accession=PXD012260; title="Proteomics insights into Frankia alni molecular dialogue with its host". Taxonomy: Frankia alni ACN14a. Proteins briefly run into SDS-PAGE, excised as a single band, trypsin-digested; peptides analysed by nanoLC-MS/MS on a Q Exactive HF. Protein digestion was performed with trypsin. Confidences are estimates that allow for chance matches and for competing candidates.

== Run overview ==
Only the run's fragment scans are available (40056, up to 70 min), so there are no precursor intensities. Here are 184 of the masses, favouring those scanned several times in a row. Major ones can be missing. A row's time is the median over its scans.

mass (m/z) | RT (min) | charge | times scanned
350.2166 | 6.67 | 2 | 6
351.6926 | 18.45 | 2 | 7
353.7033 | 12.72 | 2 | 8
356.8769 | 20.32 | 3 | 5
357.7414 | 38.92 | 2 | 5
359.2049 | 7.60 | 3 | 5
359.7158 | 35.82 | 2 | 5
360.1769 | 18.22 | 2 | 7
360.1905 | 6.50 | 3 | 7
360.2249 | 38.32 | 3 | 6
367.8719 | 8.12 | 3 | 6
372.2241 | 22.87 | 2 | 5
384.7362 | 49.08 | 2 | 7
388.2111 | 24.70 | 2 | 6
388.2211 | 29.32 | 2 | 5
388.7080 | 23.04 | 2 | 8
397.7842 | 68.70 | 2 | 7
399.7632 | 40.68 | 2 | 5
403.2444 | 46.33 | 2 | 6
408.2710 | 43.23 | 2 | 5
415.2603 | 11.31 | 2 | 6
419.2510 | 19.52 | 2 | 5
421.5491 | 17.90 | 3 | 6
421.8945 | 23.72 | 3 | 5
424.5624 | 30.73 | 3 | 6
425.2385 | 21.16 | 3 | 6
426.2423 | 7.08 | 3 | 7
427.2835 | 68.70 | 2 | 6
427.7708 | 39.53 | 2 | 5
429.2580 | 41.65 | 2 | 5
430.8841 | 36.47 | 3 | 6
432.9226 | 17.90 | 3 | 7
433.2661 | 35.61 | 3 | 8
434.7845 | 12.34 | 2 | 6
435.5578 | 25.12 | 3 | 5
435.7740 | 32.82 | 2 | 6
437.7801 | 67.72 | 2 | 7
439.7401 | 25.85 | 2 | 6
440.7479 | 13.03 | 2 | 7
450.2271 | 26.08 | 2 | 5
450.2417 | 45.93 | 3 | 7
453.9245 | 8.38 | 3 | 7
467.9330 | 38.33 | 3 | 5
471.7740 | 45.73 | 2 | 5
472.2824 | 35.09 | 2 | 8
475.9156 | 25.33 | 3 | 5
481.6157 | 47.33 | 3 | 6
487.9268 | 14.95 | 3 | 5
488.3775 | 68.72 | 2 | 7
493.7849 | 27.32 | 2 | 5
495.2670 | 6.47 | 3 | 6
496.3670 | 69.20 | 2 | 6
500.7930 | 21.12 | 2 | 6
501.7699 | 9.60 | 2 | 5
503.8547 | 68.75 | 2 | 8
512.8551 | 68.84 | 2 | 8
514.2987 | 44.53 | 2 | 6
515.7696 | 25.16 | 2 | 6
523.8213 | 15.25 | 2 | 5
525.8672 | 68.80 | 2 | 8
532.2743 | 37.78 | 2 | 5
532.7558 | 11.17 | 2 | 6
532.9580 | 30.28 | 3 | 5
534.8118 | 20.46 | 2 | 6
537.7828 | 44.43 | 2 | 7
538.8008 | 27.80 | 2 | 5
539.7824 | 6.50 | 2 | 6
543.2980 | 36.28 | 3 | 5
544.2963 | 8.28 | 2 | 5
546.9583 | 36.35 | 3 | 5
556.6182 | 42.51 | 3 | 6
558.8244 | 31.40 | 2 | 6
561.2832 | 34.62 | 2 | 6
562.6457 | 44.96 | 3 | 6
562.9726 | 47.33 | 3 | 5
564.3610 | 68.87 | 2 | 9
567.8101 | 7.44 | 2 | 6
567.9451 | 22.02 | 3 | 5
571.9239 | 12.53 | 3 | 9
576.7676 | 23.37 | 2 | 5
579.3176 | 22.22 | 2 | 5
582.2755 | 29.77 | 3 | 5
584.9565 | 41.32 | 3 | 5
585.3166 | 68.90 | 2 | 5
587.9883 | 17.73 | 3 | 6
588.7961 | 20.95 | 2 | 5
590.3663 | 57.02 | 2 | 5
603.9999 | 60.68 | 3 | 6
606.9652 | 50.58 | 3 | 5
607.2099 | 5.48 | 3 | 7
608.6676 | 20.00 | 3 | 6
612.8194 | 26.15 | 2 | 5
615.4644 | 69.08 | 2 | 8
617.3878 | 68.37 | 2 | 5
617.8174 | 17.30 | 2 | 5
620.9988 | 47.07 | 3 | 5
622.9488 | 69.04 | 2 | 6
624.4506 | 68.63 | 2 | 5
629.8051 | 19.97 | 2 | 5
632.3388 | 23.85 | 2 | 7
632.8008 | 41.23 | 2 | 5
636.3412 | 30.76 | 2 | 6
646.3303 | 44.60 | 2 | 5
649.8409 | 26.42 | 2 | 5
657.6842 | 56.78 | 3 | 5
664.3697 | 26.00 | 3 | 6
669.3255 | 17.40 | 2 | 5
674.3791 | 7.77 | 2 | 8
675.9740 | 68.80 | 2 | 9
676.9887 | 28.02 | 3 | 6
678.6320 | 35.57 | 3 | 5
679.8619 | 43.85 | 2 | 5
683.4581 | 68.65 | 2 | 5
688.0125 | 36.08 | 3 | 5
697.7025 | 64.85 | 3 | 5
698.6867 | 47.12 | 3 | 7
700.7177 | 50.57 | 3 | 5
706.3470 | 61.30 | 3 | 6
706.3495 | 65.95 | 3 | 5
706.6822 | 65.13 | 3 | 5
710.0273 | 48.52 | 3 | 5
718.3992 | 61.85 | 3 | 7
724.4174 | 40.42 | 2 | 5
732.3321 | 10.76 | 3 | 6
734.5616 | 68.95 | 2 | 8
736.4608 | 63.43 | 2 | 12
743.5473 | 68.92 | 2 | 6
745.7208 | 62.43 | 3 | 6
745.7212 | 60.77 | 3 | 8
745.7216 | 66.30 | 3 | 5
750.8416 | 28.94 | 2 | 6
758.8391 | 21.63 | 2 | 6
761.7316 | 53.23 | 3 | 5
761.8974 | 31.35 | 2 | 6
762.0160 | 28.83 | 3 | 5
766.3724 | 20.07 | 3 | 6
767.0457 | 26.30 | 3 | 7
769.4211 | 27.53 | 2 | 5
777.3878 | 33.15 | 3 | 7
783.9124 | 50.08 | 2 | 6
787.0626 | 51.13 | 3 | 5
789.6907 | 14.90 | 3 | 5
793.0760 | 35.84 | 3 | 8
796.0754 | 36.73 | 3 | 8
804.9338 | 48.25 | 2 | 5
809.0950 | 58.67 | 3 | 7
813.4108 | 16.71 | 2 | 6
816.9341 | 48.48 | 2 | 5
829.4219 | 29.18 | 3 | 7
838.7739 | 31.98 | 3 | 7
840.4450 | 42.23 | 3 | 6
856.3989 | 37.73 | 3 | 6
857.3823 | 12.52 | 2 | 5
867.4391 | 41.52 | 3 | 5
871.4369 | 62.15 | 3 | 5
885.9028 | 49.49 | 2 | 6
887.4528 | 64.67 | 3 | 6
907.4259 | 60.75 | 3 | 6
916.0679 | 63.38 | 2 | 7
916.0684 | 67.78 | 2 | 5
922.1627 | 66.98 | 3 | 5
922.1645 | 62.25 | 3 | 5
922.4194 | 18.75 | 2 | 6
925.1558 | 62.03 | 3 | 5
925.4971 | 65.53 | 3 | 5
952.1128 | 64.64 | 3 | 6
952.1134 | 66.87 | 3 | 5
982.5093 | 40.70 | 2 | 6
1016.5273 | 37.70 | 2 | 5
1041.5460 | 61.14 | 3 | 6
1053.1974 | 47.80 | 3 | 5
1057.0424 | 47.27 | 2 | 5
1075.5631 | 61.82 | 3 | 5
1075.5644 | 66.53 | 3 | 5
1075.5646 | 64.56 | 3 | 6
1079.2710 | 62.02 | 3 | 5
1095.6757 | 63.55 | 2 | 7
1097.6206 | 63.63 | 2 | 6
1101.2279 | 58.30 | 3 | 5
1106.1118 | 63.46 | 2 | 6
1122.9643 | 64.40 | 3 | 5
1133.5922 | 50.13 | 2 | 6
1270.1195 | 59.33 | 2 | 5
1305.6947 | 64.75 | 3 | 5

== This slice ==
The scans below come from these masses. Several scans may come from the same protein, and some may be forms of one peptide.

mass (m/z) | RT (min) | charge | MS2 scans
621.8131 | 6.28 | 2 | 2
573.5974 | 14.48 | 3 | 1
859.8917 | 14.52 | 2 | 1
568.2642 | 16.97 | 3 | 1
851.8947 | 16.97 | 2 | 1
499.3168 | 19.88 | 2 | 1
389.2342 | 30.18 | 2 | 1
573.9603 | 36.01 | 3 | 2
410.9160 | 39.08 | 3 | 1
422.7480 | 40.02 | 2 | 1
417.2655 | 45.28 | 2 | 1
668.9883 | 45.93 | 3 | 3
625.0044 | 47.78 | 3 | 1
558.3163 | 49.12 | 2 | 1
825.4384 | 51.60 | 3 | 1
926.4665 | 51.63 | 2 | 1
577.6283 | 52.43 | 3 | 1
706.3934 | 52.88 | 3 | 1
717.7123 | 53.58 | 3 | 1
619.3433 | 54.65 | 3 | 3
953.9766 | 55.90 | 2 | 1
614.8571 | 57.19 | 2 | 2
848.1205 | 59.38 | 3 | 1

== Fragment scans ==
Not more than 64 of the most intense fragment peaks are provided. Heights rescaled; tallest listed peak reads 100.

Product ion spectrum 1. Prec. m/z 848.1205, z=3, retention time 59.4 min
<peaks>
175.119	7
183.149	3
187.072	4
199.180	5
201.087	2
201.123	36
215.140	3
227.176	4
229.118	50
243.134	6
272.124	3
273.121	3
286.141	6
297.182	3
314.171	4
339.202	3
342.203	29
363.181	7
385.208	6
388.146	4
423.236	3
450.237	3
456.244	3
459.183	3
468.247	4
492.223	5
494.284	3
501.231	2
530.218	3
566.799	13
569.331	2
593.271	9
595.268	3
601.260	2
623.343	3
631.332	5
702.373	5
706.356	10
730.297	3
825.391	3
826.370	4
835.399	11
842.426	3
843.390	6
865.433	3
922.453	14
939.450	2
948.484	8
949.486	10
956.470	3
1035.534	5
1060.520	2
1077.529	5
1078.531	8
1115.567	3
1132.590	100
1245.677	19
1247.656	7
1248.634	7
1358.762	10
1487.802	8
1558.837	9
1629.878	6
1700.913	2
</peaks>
Ions assigned:
175.119 y1
423.236 y3
631.332 y5
702.373 y6
865.433 y7
922.453 y8
1035.534 y9
1132.590 y10
566.799 y10^2
1245.677 y11
623.343 y11^2
1358.762 y12
1487.802 y13
1558.837 y14
1629.878 y15
1700.913 y16
229.118 b2
342.203 b3
842.426 b8
1115.567 y10-NH3
201.123 a2
199.180 internal-LL-CO
201.087 internal-AE
215.140 internal-EL-CO
227.176 internal-LL
243.134 internal-EL
272.124 internal-AAE
273.121 internal-SNA
314.171 internal-AEL
388.146 internal-DSNA
Likeliest peptide: DLLLDSNAAAAELLPLGYAHATFR
Match confidence: 90%
From: ATP phosphoribosyltransferase (hisG, Q0RBH3)
Probable second peptide in the scan: EGVVTVEESNTFGLELELTEGMR (3+, m/z 847.08): b2 187.072, b3 286.141, y3 363.181, b4 385.208, y4 492.223, y5 593.271, y6 706.356, y7 835.399, y8 948.484, y9 1077.529

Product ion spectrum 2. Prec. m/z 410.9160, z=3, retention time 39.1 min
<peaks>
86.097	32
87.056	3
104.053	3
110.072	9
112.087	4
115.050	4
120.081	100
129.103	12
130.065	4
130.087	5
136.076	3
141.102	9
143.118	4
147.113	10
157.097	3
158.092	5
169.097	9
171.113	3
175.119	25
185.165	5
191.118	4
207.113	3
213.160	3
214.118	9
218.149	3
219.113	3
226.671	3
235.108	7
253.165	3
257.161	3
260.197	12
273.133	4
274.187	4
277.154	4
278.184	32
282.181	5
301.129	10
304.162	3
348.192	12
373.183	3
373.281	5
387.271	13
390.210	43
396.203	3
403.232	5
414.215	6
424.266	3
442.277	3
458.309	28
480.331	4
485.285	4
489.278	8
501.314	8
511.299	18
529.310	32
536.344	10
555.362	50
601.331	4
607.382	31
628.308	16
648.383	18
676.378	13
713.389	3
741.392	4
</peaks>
Ions assigned:
175.119 y1
274.187 y2
387.271 y3
458.309 y4
555.362 y5
278.184 y5^2
442.277 b4
529.310 b5
676.378 b6
158.092 y1-NH3
257.161 y2-NH3
253.165 b2-NH3
424.266 b4-H2O
511.299 b5-H2O
501.314 a5
648.383 a6
141.102 internal-PA-CO
169.097 internal-PA
185.165 internal-LV-CO
207.113 internal-SF-CO
213.160 internal-LV
235.108 internal-SF
282.181 internal-PAL
86.097 imm. L/I
112.087 imm. R-NH3
120.081 imm. F
Likeliest peptide: RIATSFPALVR
Match confidence: 99%
From: ATP phosphoribosyltransferase (hisG, Q0RBH3)
Probable second peptide in the scan: GGVAYLLK (2+, m/z 410.75): b2 115.050, y1 147.113, b3 214.118, y2 260.197, y3 373.281, y4 536.344, y5 607.382

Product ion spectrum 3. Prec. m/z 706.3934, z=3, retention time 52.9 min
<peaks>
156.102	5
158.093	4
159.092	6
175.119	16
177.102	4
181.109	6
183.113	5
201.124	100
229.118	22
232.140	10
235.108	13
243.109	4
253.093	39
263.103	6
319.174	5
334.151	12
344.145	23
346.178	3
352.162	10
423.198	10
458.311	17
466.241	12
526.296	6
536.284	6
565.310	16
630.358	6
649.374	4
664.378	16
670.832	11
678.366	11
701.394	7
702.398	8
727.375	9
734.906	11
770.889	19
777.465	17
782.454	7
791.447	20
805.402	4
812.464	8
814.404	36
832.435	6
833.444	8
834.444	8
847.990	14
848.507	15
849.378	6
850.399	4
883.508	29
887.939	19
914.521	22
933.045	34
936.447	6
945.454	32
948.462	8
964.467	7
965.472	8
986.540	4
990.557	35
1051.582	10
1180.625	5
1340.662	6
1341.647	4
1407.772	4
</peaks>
Ions assigned:
175.119 y1
458.311 y4
812.464 y8
678.366 y13^2
734.906 y14^2
791.447 y15^2
847.990 y16^2
883.508 y17^2
933.045 y18^2
990.557 y19^2
253.093 b2
352.162 b3
423.198 b4
536.284 b5
649.374 b6
158.093 y1-NH3
334.151 b3-H2O
159.092 imm. W
Likeliest peptide: HDVAILLGSGWRPAADVLAR
Match confidence: 99%
From: Purine nucleoside phosphorylase (deoD, Q0RRF7)
Probable second peptide in the scan: DIDFSSLC(+57.02)EHHLVVFSGR (3+, m/z 706.67): b2 229.118, y2 232.140, y3 319.174, b3 344.145, y4 466.241, y5 565.310, y6 664.378, y7 777.465, y8 914.521, y9 1051.582, y10 1180.625, y11 1340.662

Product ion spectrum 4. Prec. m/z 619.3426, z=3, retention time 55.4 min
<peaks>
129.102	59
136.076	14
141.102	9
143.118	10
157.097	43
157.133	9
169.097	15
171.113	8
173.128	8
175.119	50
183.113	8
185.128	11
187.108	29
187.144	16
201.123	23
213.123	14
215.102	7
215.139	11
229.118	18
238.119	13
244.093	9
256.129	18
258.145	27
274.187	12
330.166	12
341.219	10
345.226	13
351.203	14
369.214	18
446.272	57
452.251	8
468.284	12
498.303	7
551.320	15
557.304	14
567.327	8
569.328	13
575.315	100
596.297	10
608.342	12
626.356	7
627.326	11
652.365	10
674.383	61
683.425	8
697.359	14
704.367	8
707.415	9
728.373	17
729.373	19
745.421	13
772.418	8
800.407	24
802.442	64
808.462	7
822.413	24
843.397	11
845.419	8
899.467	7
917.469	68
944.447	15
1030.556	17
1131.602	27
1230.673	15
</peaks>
Ions assigned:
175.119 y1
274.187 y2
345.226 y3
446.272 y4
575.315 y5
674.383 y6
745.421 y7
802.442 y8
917.469 y9
1030.556 y10
1131.602 y11
1230.673 y12
157.097 b2
258.145 b3
626.356 b7
557.304 y5-H2O
899.467 y9-H2O
608.342 b7-H2O
707.415 b8-H2O
808.462 b9-H2O
129.102 a2
141.102 internal-PA-CO
143.118 internal-AV-CO
169.097 internal-PA
171.113 internal-AV
173.128 internal-VT-CO
183.113 internal-VT-H2O
187.144 internal-TL-CO
201.123 internal-VT
215.139 internal-TL
229.118 internal-LD
238.119 internal-PAS-H2O
244.093 internal-DGA
256.129 internal-PAS
330.166 internal-TLD
369.214 internal-VTPA
468.284 internal-PASIV
569.328 internal-PASIVT
Likeliest peptide: GVTPASIVTLDGAVETAVR
Match confidence: 99%
From: ATP phosphoribosyltransferase (hisG, Q0RBH3)

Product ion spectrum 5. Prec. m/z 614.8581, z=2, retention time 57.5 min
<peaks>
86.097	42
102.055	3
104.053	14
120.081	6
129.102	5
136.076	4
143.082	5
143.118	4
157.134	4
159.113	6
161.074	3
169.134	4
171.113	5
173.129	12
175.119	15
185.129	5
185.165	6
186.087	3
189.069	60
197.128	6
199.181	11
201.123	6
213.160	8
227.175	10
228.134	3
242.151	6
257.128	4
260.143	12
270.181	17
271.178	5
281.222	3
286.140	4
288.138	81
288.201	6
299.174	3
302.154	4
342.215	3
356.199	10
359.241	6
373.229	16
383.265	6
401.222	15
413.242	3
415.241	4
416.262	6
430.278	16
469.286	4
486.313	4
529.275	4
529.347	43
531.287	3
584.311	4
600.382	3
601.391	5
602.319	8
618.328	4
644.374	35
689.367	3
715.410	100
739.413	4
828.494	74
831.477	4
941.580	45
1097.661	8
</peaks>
Ions assigned:
288.201 y2
359.241 y3
430.278 y4
529.347 y5
644.374 y6
715.410 y7
828.494 y8
941.580 y9
1097.661 y11
189.069 b2
288.138 b3
401.222 b4
271.178 y2-NH3
342.215 y3-NH3
161.074 a2
260.143 a3
373.229 a4
143.082 internal-AA
143.118 internal-VA-CO
157.134 internal-LA-CO
171.113 internal-VA
185.129 internal-LA
185.165 internal-VL-CO
199.181 internal-LL-CO
213.160 internal-VL
227.175 internal-LL
242.151 internal-VAA
270.181 internal-GVL
286.140 internal-ADV
383.265 internal-GVLL
413.242 internal-LLAD
86.097 imm. L/I
104.053 imm. M
Likeliest peptide: MGVLLADVAARL
Match confidence: 99%
From: Purine nucleoside phosphorylase (deoD, Q0RRF7)

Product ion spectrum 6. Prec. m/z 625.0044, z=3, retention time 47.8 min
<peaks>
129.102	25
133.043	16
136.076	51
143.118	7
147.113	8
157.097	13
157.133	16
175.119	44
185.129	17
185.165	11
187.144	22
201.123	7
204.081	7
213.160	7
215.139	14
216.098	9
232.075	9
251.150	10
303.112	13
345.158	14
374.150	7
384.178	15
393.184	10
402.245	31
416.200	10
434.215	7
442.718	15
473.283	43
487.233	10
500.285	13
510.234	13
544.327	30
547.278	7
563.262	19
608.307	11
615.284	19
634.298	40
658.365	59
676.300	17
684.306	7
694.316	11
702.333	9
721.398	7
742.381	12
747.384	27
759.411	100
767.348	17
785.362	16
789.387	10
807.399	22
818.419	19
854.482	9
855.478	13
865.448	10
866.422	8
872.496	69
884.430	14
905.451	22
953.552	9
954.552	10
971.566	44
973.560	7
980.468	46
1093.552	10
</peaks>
Ions assigned:
175.119 y1
402.245 y4
473.283 y5
544.327 y6
658.365 y7
759.411 y8
872.496 y9
971.566 y10
185.129 b2
345.158 b3
416.200 b4
487.233 b5
615.284 b7
702.333 b8
742.381 y8-NH3
854.482 y9-H2O
855.478 y9-NH3
953.552 y10-H2O
684.306 b8-H2O
785.362 b9-H2O
884.430 b10-H2O
157.133 a2
185.165 internal-VL-CO
187.144 internal-LT-CO
201.123 internal-TV
204.081 internal-AC(+57.02)-CO
213.160 internal-VL
215.139 internal-LT
216.098 internal-TN
232.075 internal-AC(+57.02)
303.112 internal-AC(+57.02)A
374.150 internal-AC(+57.02)AA
133.043 imm. C(cam)
954.552 y10-H2O iso1
Likeliest peptide: LAC(+57.02)AAGASTVVLTNAAGGLR
Match confidence: 99%
From: Purine nucleoside phosphorylase (deoD, Q0RRF7)
Probable second peptide in the scan: LHSGDPSLYSALAEQMR (3+, m/z 625.64): b2 251.150, b5 510.234, y4 563.262, y5 634.298, b7 694.316, y6 747.384, b8 807.399, y7 818.419, y8 905.451

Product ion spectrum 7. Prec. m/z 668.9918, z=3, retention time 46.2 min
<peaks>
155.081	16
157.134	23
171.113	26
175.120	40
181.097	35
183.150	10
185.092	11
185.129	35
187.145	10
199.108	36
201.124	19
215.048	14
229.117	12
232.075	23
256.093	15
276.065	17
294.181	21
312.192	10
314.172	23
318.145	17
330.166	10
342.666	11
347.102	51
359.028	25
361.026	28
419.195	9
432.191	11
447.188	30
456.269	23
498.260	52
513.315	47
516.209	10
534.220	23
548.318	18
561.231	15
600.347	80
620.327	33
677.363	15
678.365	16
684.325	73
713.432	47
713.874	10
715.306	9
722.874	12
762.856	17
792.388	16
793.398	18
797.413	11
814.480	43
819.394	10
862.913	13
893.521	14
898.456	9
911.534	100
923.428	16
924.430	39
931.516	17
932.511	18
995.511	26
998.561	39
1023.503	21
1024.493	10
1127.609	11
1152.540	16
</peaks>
Ions assigned:
175.120 y1
513.315 y4
600.347 y5
713.432 y6
814.480 y7
911.534 y8
456.269 y8^2
998.561 y9
1127.609 y10
722.874 y13^2
232.075 b2
347.102 b3
561.231 b5
715.306 b7
893.521 y8-H2O
713.874 y13-H2O^2
294.181 internal-ITP-H2O
312.192 internal-ITP
318.145 internal-PGY
330.166 internal-DIT
419.195 internal-TPGY
447.188 internal-PGYE
534.220 internal-PGYES
Likeliest peptide: AC(+57.02)DITPGYESPTISPLQR
Match confidence: 99%
From: ATP phosphoribosyltransferase (hisG, Q0RBH3)

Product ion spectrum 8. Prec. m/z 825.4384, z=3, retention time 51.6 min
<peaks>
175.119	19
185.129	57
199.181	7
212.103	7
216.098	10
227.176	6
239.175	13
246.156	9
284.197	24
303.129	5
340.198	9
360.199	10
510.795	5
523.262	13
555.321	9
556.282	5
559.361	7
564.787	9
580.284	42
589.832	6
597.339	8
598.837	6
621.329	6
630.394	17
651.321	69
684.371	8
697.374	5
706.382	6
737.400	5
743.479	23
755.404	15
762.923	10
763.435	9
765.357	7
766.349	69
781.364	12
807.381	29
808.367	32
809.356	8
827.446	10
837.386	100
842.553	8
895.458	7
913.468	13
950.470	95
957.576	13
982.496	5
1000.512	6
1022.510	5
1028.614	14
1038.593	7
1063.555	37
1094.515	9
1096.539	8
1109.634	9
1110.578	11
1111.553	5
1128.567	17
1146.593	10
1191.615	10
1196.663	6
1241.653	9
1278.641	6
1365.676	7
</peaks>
Ions assigned:
175.119 y1
246.156 y2
360.199 y3
523.262 y4
580.284 y5
651.321 y6
766.349 y7
837.386 y8
950.470 y9
1063.555 y10
1191.615 y11
1278.641 y12
1365.676 y13
185.129 b2
284.197 b3
1038.593 b11
1109.634 b12
555.321 b12^2
1196.663 b13
598.837 b13^2
706.382 b15^2
762.923 b16^2
510.795 b11-H2O^2
589.832 b13-H2O^2
697.374 b15-H2O^2
199.181 internal-LL-CO
212.103 internal-PN
216.098 internal-SQ
227.176 internal-LL
303.129 internal-SSQ
340.198 internal-PNK
597.339 internal-PNKGSL
Likeliest peptide: IAVPNKGSLSAASSQLLADAGYNAR
Match confidence: 99%
From: ATP phosphoribosyltransferase (hisG, Q0RBH3)

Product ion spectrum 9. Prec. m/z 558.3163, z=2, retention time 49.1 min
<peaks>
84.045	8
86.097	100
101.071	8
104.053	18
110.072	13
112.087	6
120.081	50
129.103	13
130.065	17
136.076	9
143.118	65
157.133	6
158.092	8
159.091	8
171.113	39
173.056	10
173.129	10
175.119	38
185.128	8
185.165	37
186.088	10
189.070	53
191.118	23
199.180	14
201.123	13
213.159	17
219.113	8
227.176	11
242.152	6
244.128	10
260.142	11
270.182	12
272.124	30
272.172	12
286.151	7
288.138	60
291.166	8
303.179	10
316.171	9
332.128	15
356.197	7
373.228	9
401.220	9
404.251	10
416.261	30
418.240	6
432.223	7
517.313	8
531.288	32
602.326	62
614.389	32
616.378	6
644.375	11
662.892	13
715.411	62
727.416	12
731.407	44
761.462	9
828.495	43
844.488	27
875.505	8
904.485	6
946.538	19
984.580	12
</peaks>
Against scan 5, the neutral mass is about 113.08 Da lighter. Recurring here: that scan's b2, b3 and b4. Moved by the same mass: that scan's y2 to 175.119 (y1 here), y5 to 416.261 (y4 here), y6 to 531.288 (y5 here), y7 to 602.326 (y6 here), y8 to 715.411 (y7 here).
Ions assigned:
175.119 y1
416.261 y4
531.288 y5
602.326 y6
715.411 y7
828.495 y8
984.580 y10
189.070 b2
288.138 b3
401.220 b4
158.092 y1-NH3
260.142 a3
373.228 a4
157.133 internal-LA-CO
185.128 internal-LA
185.165 internal-VL-CO
199.180 internal-LL-CO
213.159 internal-VL
227.176 internal-LL
270.182 internal-GVL
86.097 imm. L/I
104.053 imm. M
112.087 imm. R-NH3
Likeliest peptide: MGVLLADVAAR
Match confidence: 99%
From: Purine nucleoside phosphorylase (deoD, Q0RRF7)
Probable second peptide in the scan: AVANFPILGSK (2+, m/z 558.83): b2 171.113, b3 242.152, y3 291.166, y4 404.251, y6 614.389, y8 875.505, y9 946.538

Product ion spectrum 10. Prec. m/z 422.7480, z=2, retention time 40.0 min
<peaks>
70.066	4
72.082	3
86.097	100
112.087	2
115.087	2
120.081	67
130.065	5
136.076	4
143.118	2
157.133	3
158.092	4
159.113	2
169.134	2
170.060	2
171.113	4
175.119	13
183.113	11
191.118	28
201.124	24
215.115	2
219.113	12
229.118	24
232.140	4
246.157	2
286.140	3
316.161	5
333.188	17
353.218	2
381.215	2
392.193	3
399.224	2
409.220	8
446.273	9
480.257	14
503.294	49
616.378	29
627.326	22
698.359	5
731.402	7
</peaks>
Ions assigned:
175.119 y1
232.140 y2
333.188 y3
446.273 y4
503.294 y5
616.378 y6
731.402 y7
229.118 b2
399.224 b4
158.092 y1-NH3
215.115 y2-NH3
316.161 y3-NH3
381.215 b4-H2O
201.124 a2
143.118 internal-LG-CO
171.113 internal-LG
286.140 internal-DLG
86.097 imm. L/I
112.087 imm. R-NH3
Likeliest peptide: LDLGITGR
Match confidence: 99%
From: ATP phosphoribosyltransferase (hisG, Q0RBH3)

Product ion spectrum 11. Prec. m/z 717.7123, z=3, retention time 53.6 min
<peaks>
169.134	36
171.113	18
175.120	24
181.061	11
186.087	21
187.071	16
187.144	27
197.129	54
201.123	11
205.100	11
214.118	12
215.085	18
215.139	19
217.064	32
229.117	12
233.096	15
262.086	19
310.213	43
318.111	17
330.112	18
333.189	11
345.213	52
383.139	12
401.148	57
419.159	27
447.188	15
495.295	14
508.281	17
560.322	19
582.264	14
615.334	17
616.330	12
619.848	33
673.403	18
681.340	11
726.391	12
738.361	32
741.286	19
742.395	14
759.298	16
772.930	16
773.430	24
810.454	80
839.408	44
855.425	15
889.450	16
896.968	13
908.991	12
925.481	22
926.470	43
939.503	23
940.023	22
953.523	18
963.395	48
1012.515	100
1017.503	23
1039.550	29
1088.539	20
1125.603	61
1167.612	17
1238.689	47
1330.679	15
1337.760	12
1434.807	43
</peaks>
Ions assigned:
175.120 y1
333.189 y3
560.322 y5
673.403 y6
810.454 y7
925.481 y8
1012.515 y9
1125.603 y10
1238.689 y11
619.848 y11^2
1337.760 y12
1434.807 y13
187.071 b2
318.111 b3
419.159 b4
772.930 y14-H2O^2
773.430 y14-NH3^2
908.991 y17-NH3^2
401.148 b4-H2O
310.213 internal-PVL
Likeliest peptide: ADMTIGQPVLISDHLNLTGR
Match confidence: 99%
From: Purine nucleoside phosphorylase (deoD, Q0RRF7)

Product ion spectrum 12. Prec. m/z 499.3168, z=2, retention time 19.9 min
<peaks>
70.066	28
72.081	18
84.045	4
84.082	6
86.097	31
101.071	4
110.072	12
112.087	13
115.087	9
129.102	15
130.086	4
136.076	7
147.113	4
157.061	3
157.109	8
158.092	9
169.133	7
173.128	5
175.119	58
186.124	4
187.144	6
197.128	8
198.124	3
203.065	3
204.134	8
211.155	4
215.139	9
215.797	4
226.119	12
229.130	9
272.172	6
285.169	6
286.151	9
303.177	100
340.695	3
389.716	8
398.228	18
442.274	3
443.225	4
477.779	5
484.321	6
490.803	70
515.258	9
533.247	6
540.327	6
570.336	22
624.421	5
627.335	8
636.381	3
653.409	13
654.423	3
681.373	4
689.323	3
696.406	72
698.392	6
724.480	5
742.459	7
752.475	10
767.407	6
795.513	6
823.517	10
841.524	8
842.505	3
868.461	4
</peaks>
Ions assigned:
175.119 y1
742.459 y7
841.524 y8
540.327 b5
653.409 b6
752.475 b7
823.517 b8
157.109 y1-H2O
158.092 y1-NH3
229.130 y2-NH3
636.381 b6-NH3
724.480 a7
490.803 precursor-NH3^2
72.081 imm. V
84.045 imm. Q-NH3
86.097 imm. L/I
101.071 imm. Q
112.087 imm. R-NH3
Likeliest peptide: RVQGVLVAR
Match confidence: 99%
From: ATP phosphoribosyltransferase (hisG, Q0RBH3)

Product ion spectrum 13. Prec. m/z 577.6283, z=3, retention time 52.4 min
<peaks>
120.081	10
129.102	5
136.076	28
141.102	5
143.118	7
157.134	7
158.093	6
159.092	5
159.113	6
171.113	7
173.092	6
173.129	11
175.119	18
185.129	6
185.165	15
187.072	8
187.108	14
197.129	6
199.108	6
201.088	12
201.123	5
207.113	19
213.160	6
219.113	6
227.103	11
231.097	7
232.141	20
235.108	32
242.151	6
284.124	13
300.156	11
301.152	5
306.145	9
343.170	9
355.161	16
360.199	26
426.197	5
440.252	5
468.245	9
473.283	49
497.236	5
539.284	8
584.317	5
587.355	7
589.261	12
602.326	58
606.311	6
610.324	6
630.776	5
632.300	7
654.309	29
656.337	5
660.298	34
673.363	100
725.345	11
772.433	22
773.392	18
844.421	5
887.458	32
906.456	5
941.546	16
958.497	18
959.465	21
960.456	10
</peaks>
Ions assigned:
175.119 y1
232.141 y2
360.199 y3
473.283 y4
602.326 y5
673.363 y6
772.433 y7
887.458 y8
958.497 y9
235.108 b2
306.145 b3
589.261 b6
660.298 b7
844.421 b9
158.093 y1-NH3
343.170 y3-NH3
584.317 y5-H2O
656.337 y6-NH3
207.113 a2
632.300 a7
143.118 internal-VA-CO
157.134 internal-AL-CO
171.113 internal-VA
173.092 internal-AE-CO
185.129 internal-AL
187.072 internal-EG
199.108 internal-PE-CO
201.088 internal-AE
227.103 internal-PE
242.151 internal-LQ
284.124 internal-PEG
300.156 internal-LAD
355.161 internal-APEG
468.245 internal-PEGAL
539.284 internal-PEGALA
136.076 imm. Y
Likeliest peptide: YAAPEGALADVAELQGR
Match confidence: 99%
From: ATP phosphoribosyltransferase (hisG, Q0RBH3)

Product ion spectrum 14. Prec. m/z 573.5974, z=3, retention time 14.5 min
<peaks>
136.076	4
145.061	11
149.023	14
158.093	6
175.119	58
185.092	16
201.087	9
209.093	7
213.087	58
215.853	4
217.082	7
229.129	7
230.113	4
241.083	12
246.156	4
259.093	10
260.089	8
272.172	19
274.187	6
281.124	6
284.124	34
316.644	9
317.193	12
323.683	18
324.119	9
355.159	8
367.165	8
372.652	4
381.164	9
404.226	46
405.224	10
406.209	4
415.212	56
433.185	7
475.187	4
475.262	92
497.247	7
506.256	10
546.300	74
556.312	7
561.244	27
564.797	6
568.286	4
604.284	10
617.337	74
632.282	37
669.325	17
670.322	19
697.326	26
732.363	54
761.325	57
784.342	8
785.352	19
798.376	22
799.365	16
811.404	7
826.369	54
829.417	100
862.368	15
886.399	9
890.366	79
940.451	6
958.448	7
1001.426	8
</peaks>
Ions assigned:
175.119 y1
246.156 y2
317.193 y3
404.226 y4
475.262 y5
546.300 y6
617.337 y7
732.363 y8
829.417 y9
415.212 y9^2
433.185 b3
561.244 b4
281.124 b4^2
632.282 b5
316.644 b5^2
761.325 b6
381.164 b6^2
890.366 b7
158.093 y1-NH3
229.129 y2-NH3
811.404 y9-H2O
406.209 y9-H2O^2
940.451 y10-H2O
497.247 b4-CH4SO
568.286 b5-CH4SO
697.326 b6-CH4SO
372.652 b6-NH3^2
826.369 b7-CH4SO
604.284 a5
862.368 a7
185.092 internal-PD-CO
201.087 internal-AE
213.087 internal-PD
230.113 internal-AAS
241.083 internal-EE-H2O
259.093 internal-EE
284.124 internal-PDA
355.159 internal-PDAA
Likeliest peptide: M(+15.99)REQAEEPDAAASAAR
Match confidence: 99%
From: Purine nucleoside phosphorylase (deoD, Q0RRF7)
Probable second peptide in the scan: SGDTDYTTER (2+, m/z 572.74): b2 145.061, b3 260.089, y4 506.256, y5 669.325, y6 784.342

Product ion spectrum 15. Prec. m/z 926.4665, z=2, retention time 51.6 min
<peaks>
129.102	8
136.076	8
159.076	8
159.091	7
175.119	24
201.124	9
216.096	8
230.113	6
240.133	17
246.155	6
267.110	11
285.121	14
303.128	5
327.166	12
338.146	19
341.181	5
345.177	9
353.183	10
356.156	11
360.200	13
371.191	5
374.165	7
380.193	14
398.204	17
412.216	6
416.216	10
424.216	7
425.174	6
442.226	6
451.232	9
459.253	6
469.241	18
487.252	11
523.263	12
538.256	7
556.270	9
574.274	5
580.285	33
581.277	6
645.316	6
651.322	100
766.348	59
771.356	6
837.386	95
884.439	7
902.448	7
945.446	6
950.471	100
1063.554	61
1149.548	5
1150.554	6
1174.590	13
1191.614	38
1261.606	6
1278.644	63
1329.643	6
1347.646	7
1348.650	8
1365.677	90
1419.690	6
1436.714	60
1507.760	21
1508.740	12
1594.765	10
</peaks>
Compared with scan 8, this peptide measures about 622.37 Da lighter. Recurring here: scan 8's y6, y7, y8, y9, y10, y11, y12 and y13. Moved by the same mass: that scan's b11 to 416.216 (b5 here), b12 to 487.252 (b6 here).
Ions assigned:
175.119 y1
246.155 y2
360.200 y3
523.263 y4
580.285 y5
651.322 y6
766.348 y7
837.386 y8
950.471 y9
1063.554 y10
1191.614 y11
1278.644 y12
1365.677 y13
1436.714 y14
1507.760 y15
345.177 b4
416.216 b5
487.252 b6
1174.590 y11-NH3
1348.650 y13-NH3
1419.690 y14-NH3
240.133 b3-H2O
327.166 b4-H2O
398.204 b5-H2O
469.241 b6-H2O
556.270 b7-H2O
459.253 a6
159.076 internal-SA
201.124 internal-SL
216.096 internal-SQ
230.113 internal-SAA
285.121 internal-SSQ-H2O
303.128 internal-SSQ
371.191 internal-LADA
374.165 internal-ASSQ
136.076 imm. Y
Likeliest peptide: GSLSAASSQLLADAGYNAR
Match confidence: 99%
From: ATP phosphoribosyltransferase (hisG, Q0RBH3)

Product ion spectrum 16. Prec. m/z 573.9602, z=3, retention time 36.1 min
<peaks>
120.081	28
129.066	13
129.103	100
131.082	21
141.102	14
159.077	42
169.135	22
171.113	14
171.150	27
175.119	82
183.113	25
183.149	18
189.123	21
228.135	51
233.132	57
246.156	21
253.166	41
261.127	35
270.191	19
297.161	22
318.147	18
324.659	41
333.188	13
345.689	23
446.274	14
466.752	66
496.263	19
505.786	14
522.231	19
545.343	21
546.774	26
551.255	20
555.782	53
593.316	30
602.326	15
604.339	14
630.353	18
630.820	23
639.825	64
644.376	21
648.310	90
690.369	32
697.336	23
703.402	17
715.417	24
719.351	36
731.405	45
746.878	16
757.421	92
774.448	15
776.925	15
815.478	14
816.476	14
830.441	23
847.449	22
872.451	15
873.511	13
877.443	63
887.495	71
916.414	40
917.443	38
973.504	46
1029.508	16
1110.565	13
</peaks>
Ions assigned:
175.119 y1
333.188 y3
446.274 y4
545.343 y5
757.421 y7
872.451 y8
973.504 y9
1110.565 y10
555.782 y10^2
639.825 y12^2
697.336 y13^2
746.878 y14^2
129.066 b2
228.135 b3
546.774 y10-H2O^2
630.820 y12-H2O^2
522.231 internal-PAHTD
Likeliest peptide: GAVVDPAHTDPDVLGTR
Match confidence: 99%
From: O-methyltransferase (FRAAL6248, Q0RCF4)

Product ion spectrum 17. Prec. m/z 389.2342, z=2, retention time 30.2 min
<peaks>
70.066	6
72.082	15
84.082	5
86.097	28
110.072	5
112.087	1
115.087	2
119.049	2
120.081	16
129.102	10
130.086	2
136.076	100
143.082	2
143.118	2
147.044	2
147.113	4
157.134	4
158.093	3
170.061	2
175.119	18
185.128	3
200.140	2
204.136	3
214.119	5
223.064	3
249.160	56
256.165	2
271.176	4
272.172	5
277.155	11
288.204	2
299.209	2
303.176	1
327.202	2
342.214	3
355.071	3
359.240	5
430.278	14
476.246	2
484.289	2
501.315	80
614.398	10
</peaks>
Ions assigned:
175.119 y1
288.204 y2
359.240 y3
430.278 y4
501.315 y5
614.398 y6
277.155 b2
158.093 y1-NH3
271.176 y2-NH3
342.214 y3-NH3
484.289 y5-NH3
249.160 a2
115.087 internal-AA-CO
143.082 internal-AA
157.134 internal-LA-CO
185.128 internal-LA
214.119 internal-AAA
256.165 internal-LAA
327.202 internal-LAAA
86.097 imm. L/I
112.087 imm. R-NH3
136.076 imm. Y
Likeliest peptide: YLAAALR
Match confidence: 99%
From: O-methyltransferase (FRAAL6248, Q0RCF4)

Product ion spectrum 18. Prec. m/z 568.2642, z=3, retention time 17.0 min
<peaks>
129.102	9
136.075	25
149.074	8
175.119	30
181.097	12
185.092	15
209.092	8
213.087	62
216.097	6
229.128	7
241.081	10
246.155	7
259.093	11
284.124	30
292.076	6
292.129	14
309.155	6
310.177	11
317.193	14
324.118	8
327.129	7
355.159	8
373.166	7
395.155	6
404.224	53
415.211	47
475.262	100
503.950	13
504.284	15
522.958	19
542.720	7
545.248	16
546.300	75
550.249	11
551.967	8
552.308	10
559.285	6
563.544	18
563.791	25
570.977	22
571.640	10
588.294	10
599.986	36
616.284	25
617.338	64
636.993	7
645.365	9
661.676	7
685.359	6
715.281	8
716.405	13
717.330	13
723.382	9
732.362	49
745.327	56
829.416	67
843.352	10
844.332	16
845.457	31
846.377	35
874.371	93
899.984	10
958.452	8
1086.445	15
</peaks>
Against scan 14, the neutral mass is about 16.00 Da lighter. The peaks in common include that scan's y3, y4, y5, y6, y7, y8, y9 and y9^2. Moved by the same mass, divided by the ion's charge: that scan's b4 to 545.248, b5 to 616.284, b6 to 745.327, b6^2 to 373.166, b7 to 874.371.
Ions assigned:
175.119 y1
246.155 y2
317.193 y3
404.224 y4
475.262 y5
546.300 y6
617.338 y7
732.362 y8
829.416 y9
415.211 y9^2
958.452 y10
545.248 b4
616.284 b5
745.327 b6
373.166 b6^2
874.371 b7
1086.445 b9
229.128 y2-NH3
588.294 a5
717.330 a6
846.377 a7
185.092 internal-PD-CO
213.087 internal-PD
241.081 internal-EE-H2O
259.093 internal-EE
284.124 internal-PDA
355.159 internal-PDAA
Likeliest peptide: MREQAEEPDAAASAAR
Match confidence: 99%
From: Purine nucleoside phosphorylase (deoD, Q0RRF7)

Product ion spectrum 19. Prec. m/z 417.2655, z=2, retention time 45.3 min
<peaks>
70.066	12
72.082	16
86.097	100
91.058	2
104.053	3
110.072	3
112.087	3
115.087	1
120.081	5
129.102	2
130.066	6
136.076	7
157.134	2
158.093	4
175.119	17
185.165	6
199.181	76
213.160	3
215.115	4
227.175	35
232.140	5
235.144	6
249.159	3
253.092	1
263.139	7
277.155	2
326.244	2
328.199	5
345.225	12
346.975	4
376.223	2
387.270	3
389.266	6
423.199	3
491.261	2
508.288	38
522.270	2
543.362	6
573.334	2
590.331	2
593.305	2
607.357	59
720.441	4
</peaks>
Ions assigned:
175.119 y1
232.140 y2
345.225 y3
508.288 y4
607.357 y5
720.441 y6
227.175 b2
326.244 b3
158.093 y1-NH3
215.115 y2-NH3
328.199 y3-NH3
491.261 y4-NH3
590.331 y5-NH3
199.181 a2
185.165 internal-LV-CO
213.160 internal-LV
235.144 internal-VY-CO
249.159 internal-YL-CO
263.139 internal-VY
277.155 internal-YL
376.223 internal-LVY
72.082 imm. V
86.097 imm. L/I
112.087 imm. R-NH3
136.076 imm. Y
Likeliest peptide: LLVYLGR
Match confidence: 99%
From: Purine nucleoside phosphorylase (deoD, Q0RRF7)
Probable second peptide in the scan: HDAVVALGVVIR (3+, m/z 416.92): b2 253.092, y3 387.270, b4 423.199, b5 522.270, y5 543.362, b6 593.305

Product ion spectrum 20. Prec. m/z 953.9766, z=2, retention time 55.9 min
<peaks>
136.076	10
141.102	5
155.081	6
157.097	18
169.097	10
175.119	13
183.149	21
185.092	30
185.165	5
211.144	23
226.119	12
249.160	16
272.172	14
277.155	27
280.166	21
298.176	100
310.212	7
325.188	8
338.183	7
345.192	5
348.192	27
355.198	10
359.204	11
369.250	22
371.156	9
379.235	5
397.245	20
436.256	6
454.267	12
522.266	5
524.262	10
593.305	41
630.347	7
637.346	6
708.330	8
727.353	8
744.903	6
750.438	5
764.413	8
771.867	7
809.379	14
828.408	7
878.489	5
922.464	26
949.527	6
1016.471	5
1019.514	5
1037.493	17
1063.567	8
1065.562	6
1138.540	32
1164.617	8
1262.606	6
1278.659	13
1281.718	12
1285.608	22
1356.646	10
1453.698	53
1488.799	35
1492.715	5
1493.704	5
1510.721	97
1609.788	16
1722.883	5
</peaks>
Ions assigned:
175.119 y1
272.172 y2
359.204 y3
522.266 y4
593.305 y5
708.330 y6
809.379 y7
922.464 y8
1037.493 y9
1138.540 y10
1285.608 y11
1356.646 y12
1453.698 y13
727.353 y13^2
1510.721 y14
1609.788 y15
1722.883 y16
185.092 b2
298.176 b3
397.245 b4
454.267 b5
1492.715 y14-H2O
1493.704 y14-NH3
280.166 b3-H2O
379.235 b4-H2O
436.256 b5-H2O
157.097 a2
369.250 a4
141.102 internal-PA-CO
155.081 internal-GP
169.097 internal-PA
183.149 internal-PL-CO
211.144 internal-PL
226.119 internal-GPA
310.212 internal-PLV
325.188 internal-VGPA
136.076 imm. Y
Likeliest peptide: SPLVGPAFTDLTDAYSPR
Match confidence: 99%
From: Purine nucleoside phosphorylase (deoD, Q0RRF7)

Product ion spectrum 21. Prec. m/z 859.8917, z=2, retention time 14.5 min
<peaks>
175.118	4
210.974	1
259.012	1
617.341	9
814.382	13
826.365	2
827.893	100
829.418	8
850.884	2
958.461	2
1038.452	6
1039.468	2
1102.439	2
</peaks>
Same neutral mass as scan 14, in a different charge state and at about the same time. Shared peaks include scan 14's y1, y7 and y9.
Ions assigned:
175.118 y1
617.341 y7
829.418 y9
958.461 y10
1102.439 b9
826.365 b7-CH4SO
1038.452 b9-CH4SO
827.893 precursor-CH4SO^2
850.884 precursor-H2O^2
Likeliest peptide: M(+15.99)REQAEEPDAAASAAR
Match confidence: 90%
From: Purine nucleoside phosphorylase (deoD, Q0RRF7)

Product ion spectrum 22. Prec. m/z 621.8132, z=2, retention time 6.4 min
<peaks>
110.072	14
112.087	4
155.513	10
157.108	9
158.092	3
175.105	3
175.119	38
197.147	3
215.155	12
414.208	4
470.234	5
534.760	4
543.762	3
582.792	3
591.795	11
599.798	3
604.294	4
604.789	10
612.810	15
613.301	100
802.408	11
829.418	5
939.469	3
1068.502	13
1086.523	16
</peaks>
Ions assigned:
175.119 y1
829.418 y7
1086.523 y10
543.762 y10^2
414.208 b4
802.408 b8
939.469 b9
470.234 b9^2
1068.502 b10
534.760 b10^2
157.108 y1-H2O
158.092 y1-NH3
612.810 precursor-H2O^2
613.301 precursor-NH3^2
110.072 imm. H
112.087 imm. R-NH3
Likeliest peptide: RGAELSTSHER
Match confidence: 99%
From: ATP phosphoribosyltransferase (hisG, Q0RBH3)

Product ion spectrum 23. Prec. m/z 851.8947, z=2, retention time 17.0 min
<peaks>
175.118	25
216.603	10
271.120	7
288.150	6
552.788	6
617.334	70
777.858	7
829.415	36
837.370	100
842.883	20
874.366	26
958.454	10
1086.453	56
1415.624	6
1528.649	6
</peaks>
The same neutral mass as scan 18, in a different charge state and at about the same time. Shared peaks include that scan's b7, b9, y1, y7, y9 and y10.
Ions assigned:
175.118 y1
617.334 y7
829.415 y9
958.454 y10
1415.624 y14
288.150 b2
874.366 b7
1086.453 b9
1528.649 b15
777.858 y15-NH3^2
271.120 b2-NH3
842.883 precursor-H2O^2
Likeliest peptide: MREQAEEPDAAASAAR
Match confidence: 90%
From: Purine nucleoside phosphorylase (deoD, Q0RRF7)

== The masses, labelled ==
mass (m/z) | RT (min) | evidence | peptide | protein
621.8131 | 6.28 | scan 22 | RGAELSTSHER | hisG
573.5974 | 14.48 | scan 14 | M(+15.99)REQAEEPDAAASAAR | deoD
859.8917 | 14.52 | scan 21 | M(+15.99)REQAEEPDAAASAAR | deoD
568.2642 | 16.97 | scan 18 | MREQAEEPDAAASAAR | deoD
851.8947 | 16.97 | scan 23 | MREQAEEPDAAASAAR | deoD
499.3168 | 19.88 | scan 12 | RVQGVLVAR | hisG
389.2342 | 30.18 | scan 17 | YLAAALR | O-methyltransferase (Q0RCF4)
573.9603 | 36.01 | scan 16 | GAVVDPAHTDPDVLGTR | O-methyltransferase (Q0RCF4)
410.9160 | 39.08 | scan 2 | RIATSFPALVR | hisG
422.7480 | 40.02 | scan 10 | LDLGITGR | hisG
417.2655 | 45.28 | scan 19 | LLVYLGR | deoD
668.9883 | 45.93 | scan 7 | AC(+57.02)DITPGYESPTISPLQR | hisG
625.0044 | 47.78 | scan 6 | LAC(+57.02)AAGASTVVLTNAAGGLR | deoD
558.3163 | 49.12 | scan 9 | MGVLLADVAAR | deoD
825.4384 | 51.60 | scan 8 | IAVPNKGSLSAASSQLLADAGYNAR | hisG
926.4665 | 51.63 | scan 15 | GSLSAASSQLLADAGYNAR | hisG
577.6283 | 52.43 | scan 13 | YAAPEGALADVAELQGR | hisG
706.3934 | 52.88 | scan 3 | HDVAILLGSGWRPAADVLAR | deoD
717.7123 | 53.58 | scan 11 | ADMTIGQPVLISDHLNLTGR | deoD
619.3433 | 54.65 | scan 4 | GVTPASIVTLDGAVETAVR | hisG
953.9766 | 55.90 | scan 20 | SPLVGPAFTDLTDAYSPR | deoD
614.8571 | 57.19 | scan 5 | MGVLLADVAARL | deoD
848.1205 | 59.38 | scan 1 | DLLLDSNAAAAELLPLGYAHATFR | hisG

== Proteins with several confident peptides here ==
- Scans 1, 2, 4, 7, 8, 10, 12, 13, 15 and 22: 10 peptides of ATP phosphoribosyltransferase (hisG, Q0RBH3). These scans cover residues 6-30, 64-123, 130-148, 188-198, 202-210 and 227-244 of its 284 residues.
- Scans 3, 5, 6, 9, 11, 14, 18, 19, 20, 21 and 23: 8 peptides of Purine nucleoside phosphorylase (deoD, Q0RRF7). These scans cover residues 1-16, 26-45, 84-90, 108-165 and 259-270 of its 270 residues.
- Scans 16 and 17: 2 peptides of O-methyltransferase (FRAAL6248, Q0RCF4). These scans cover residues 151-157 and 174-190 of its 227 residues.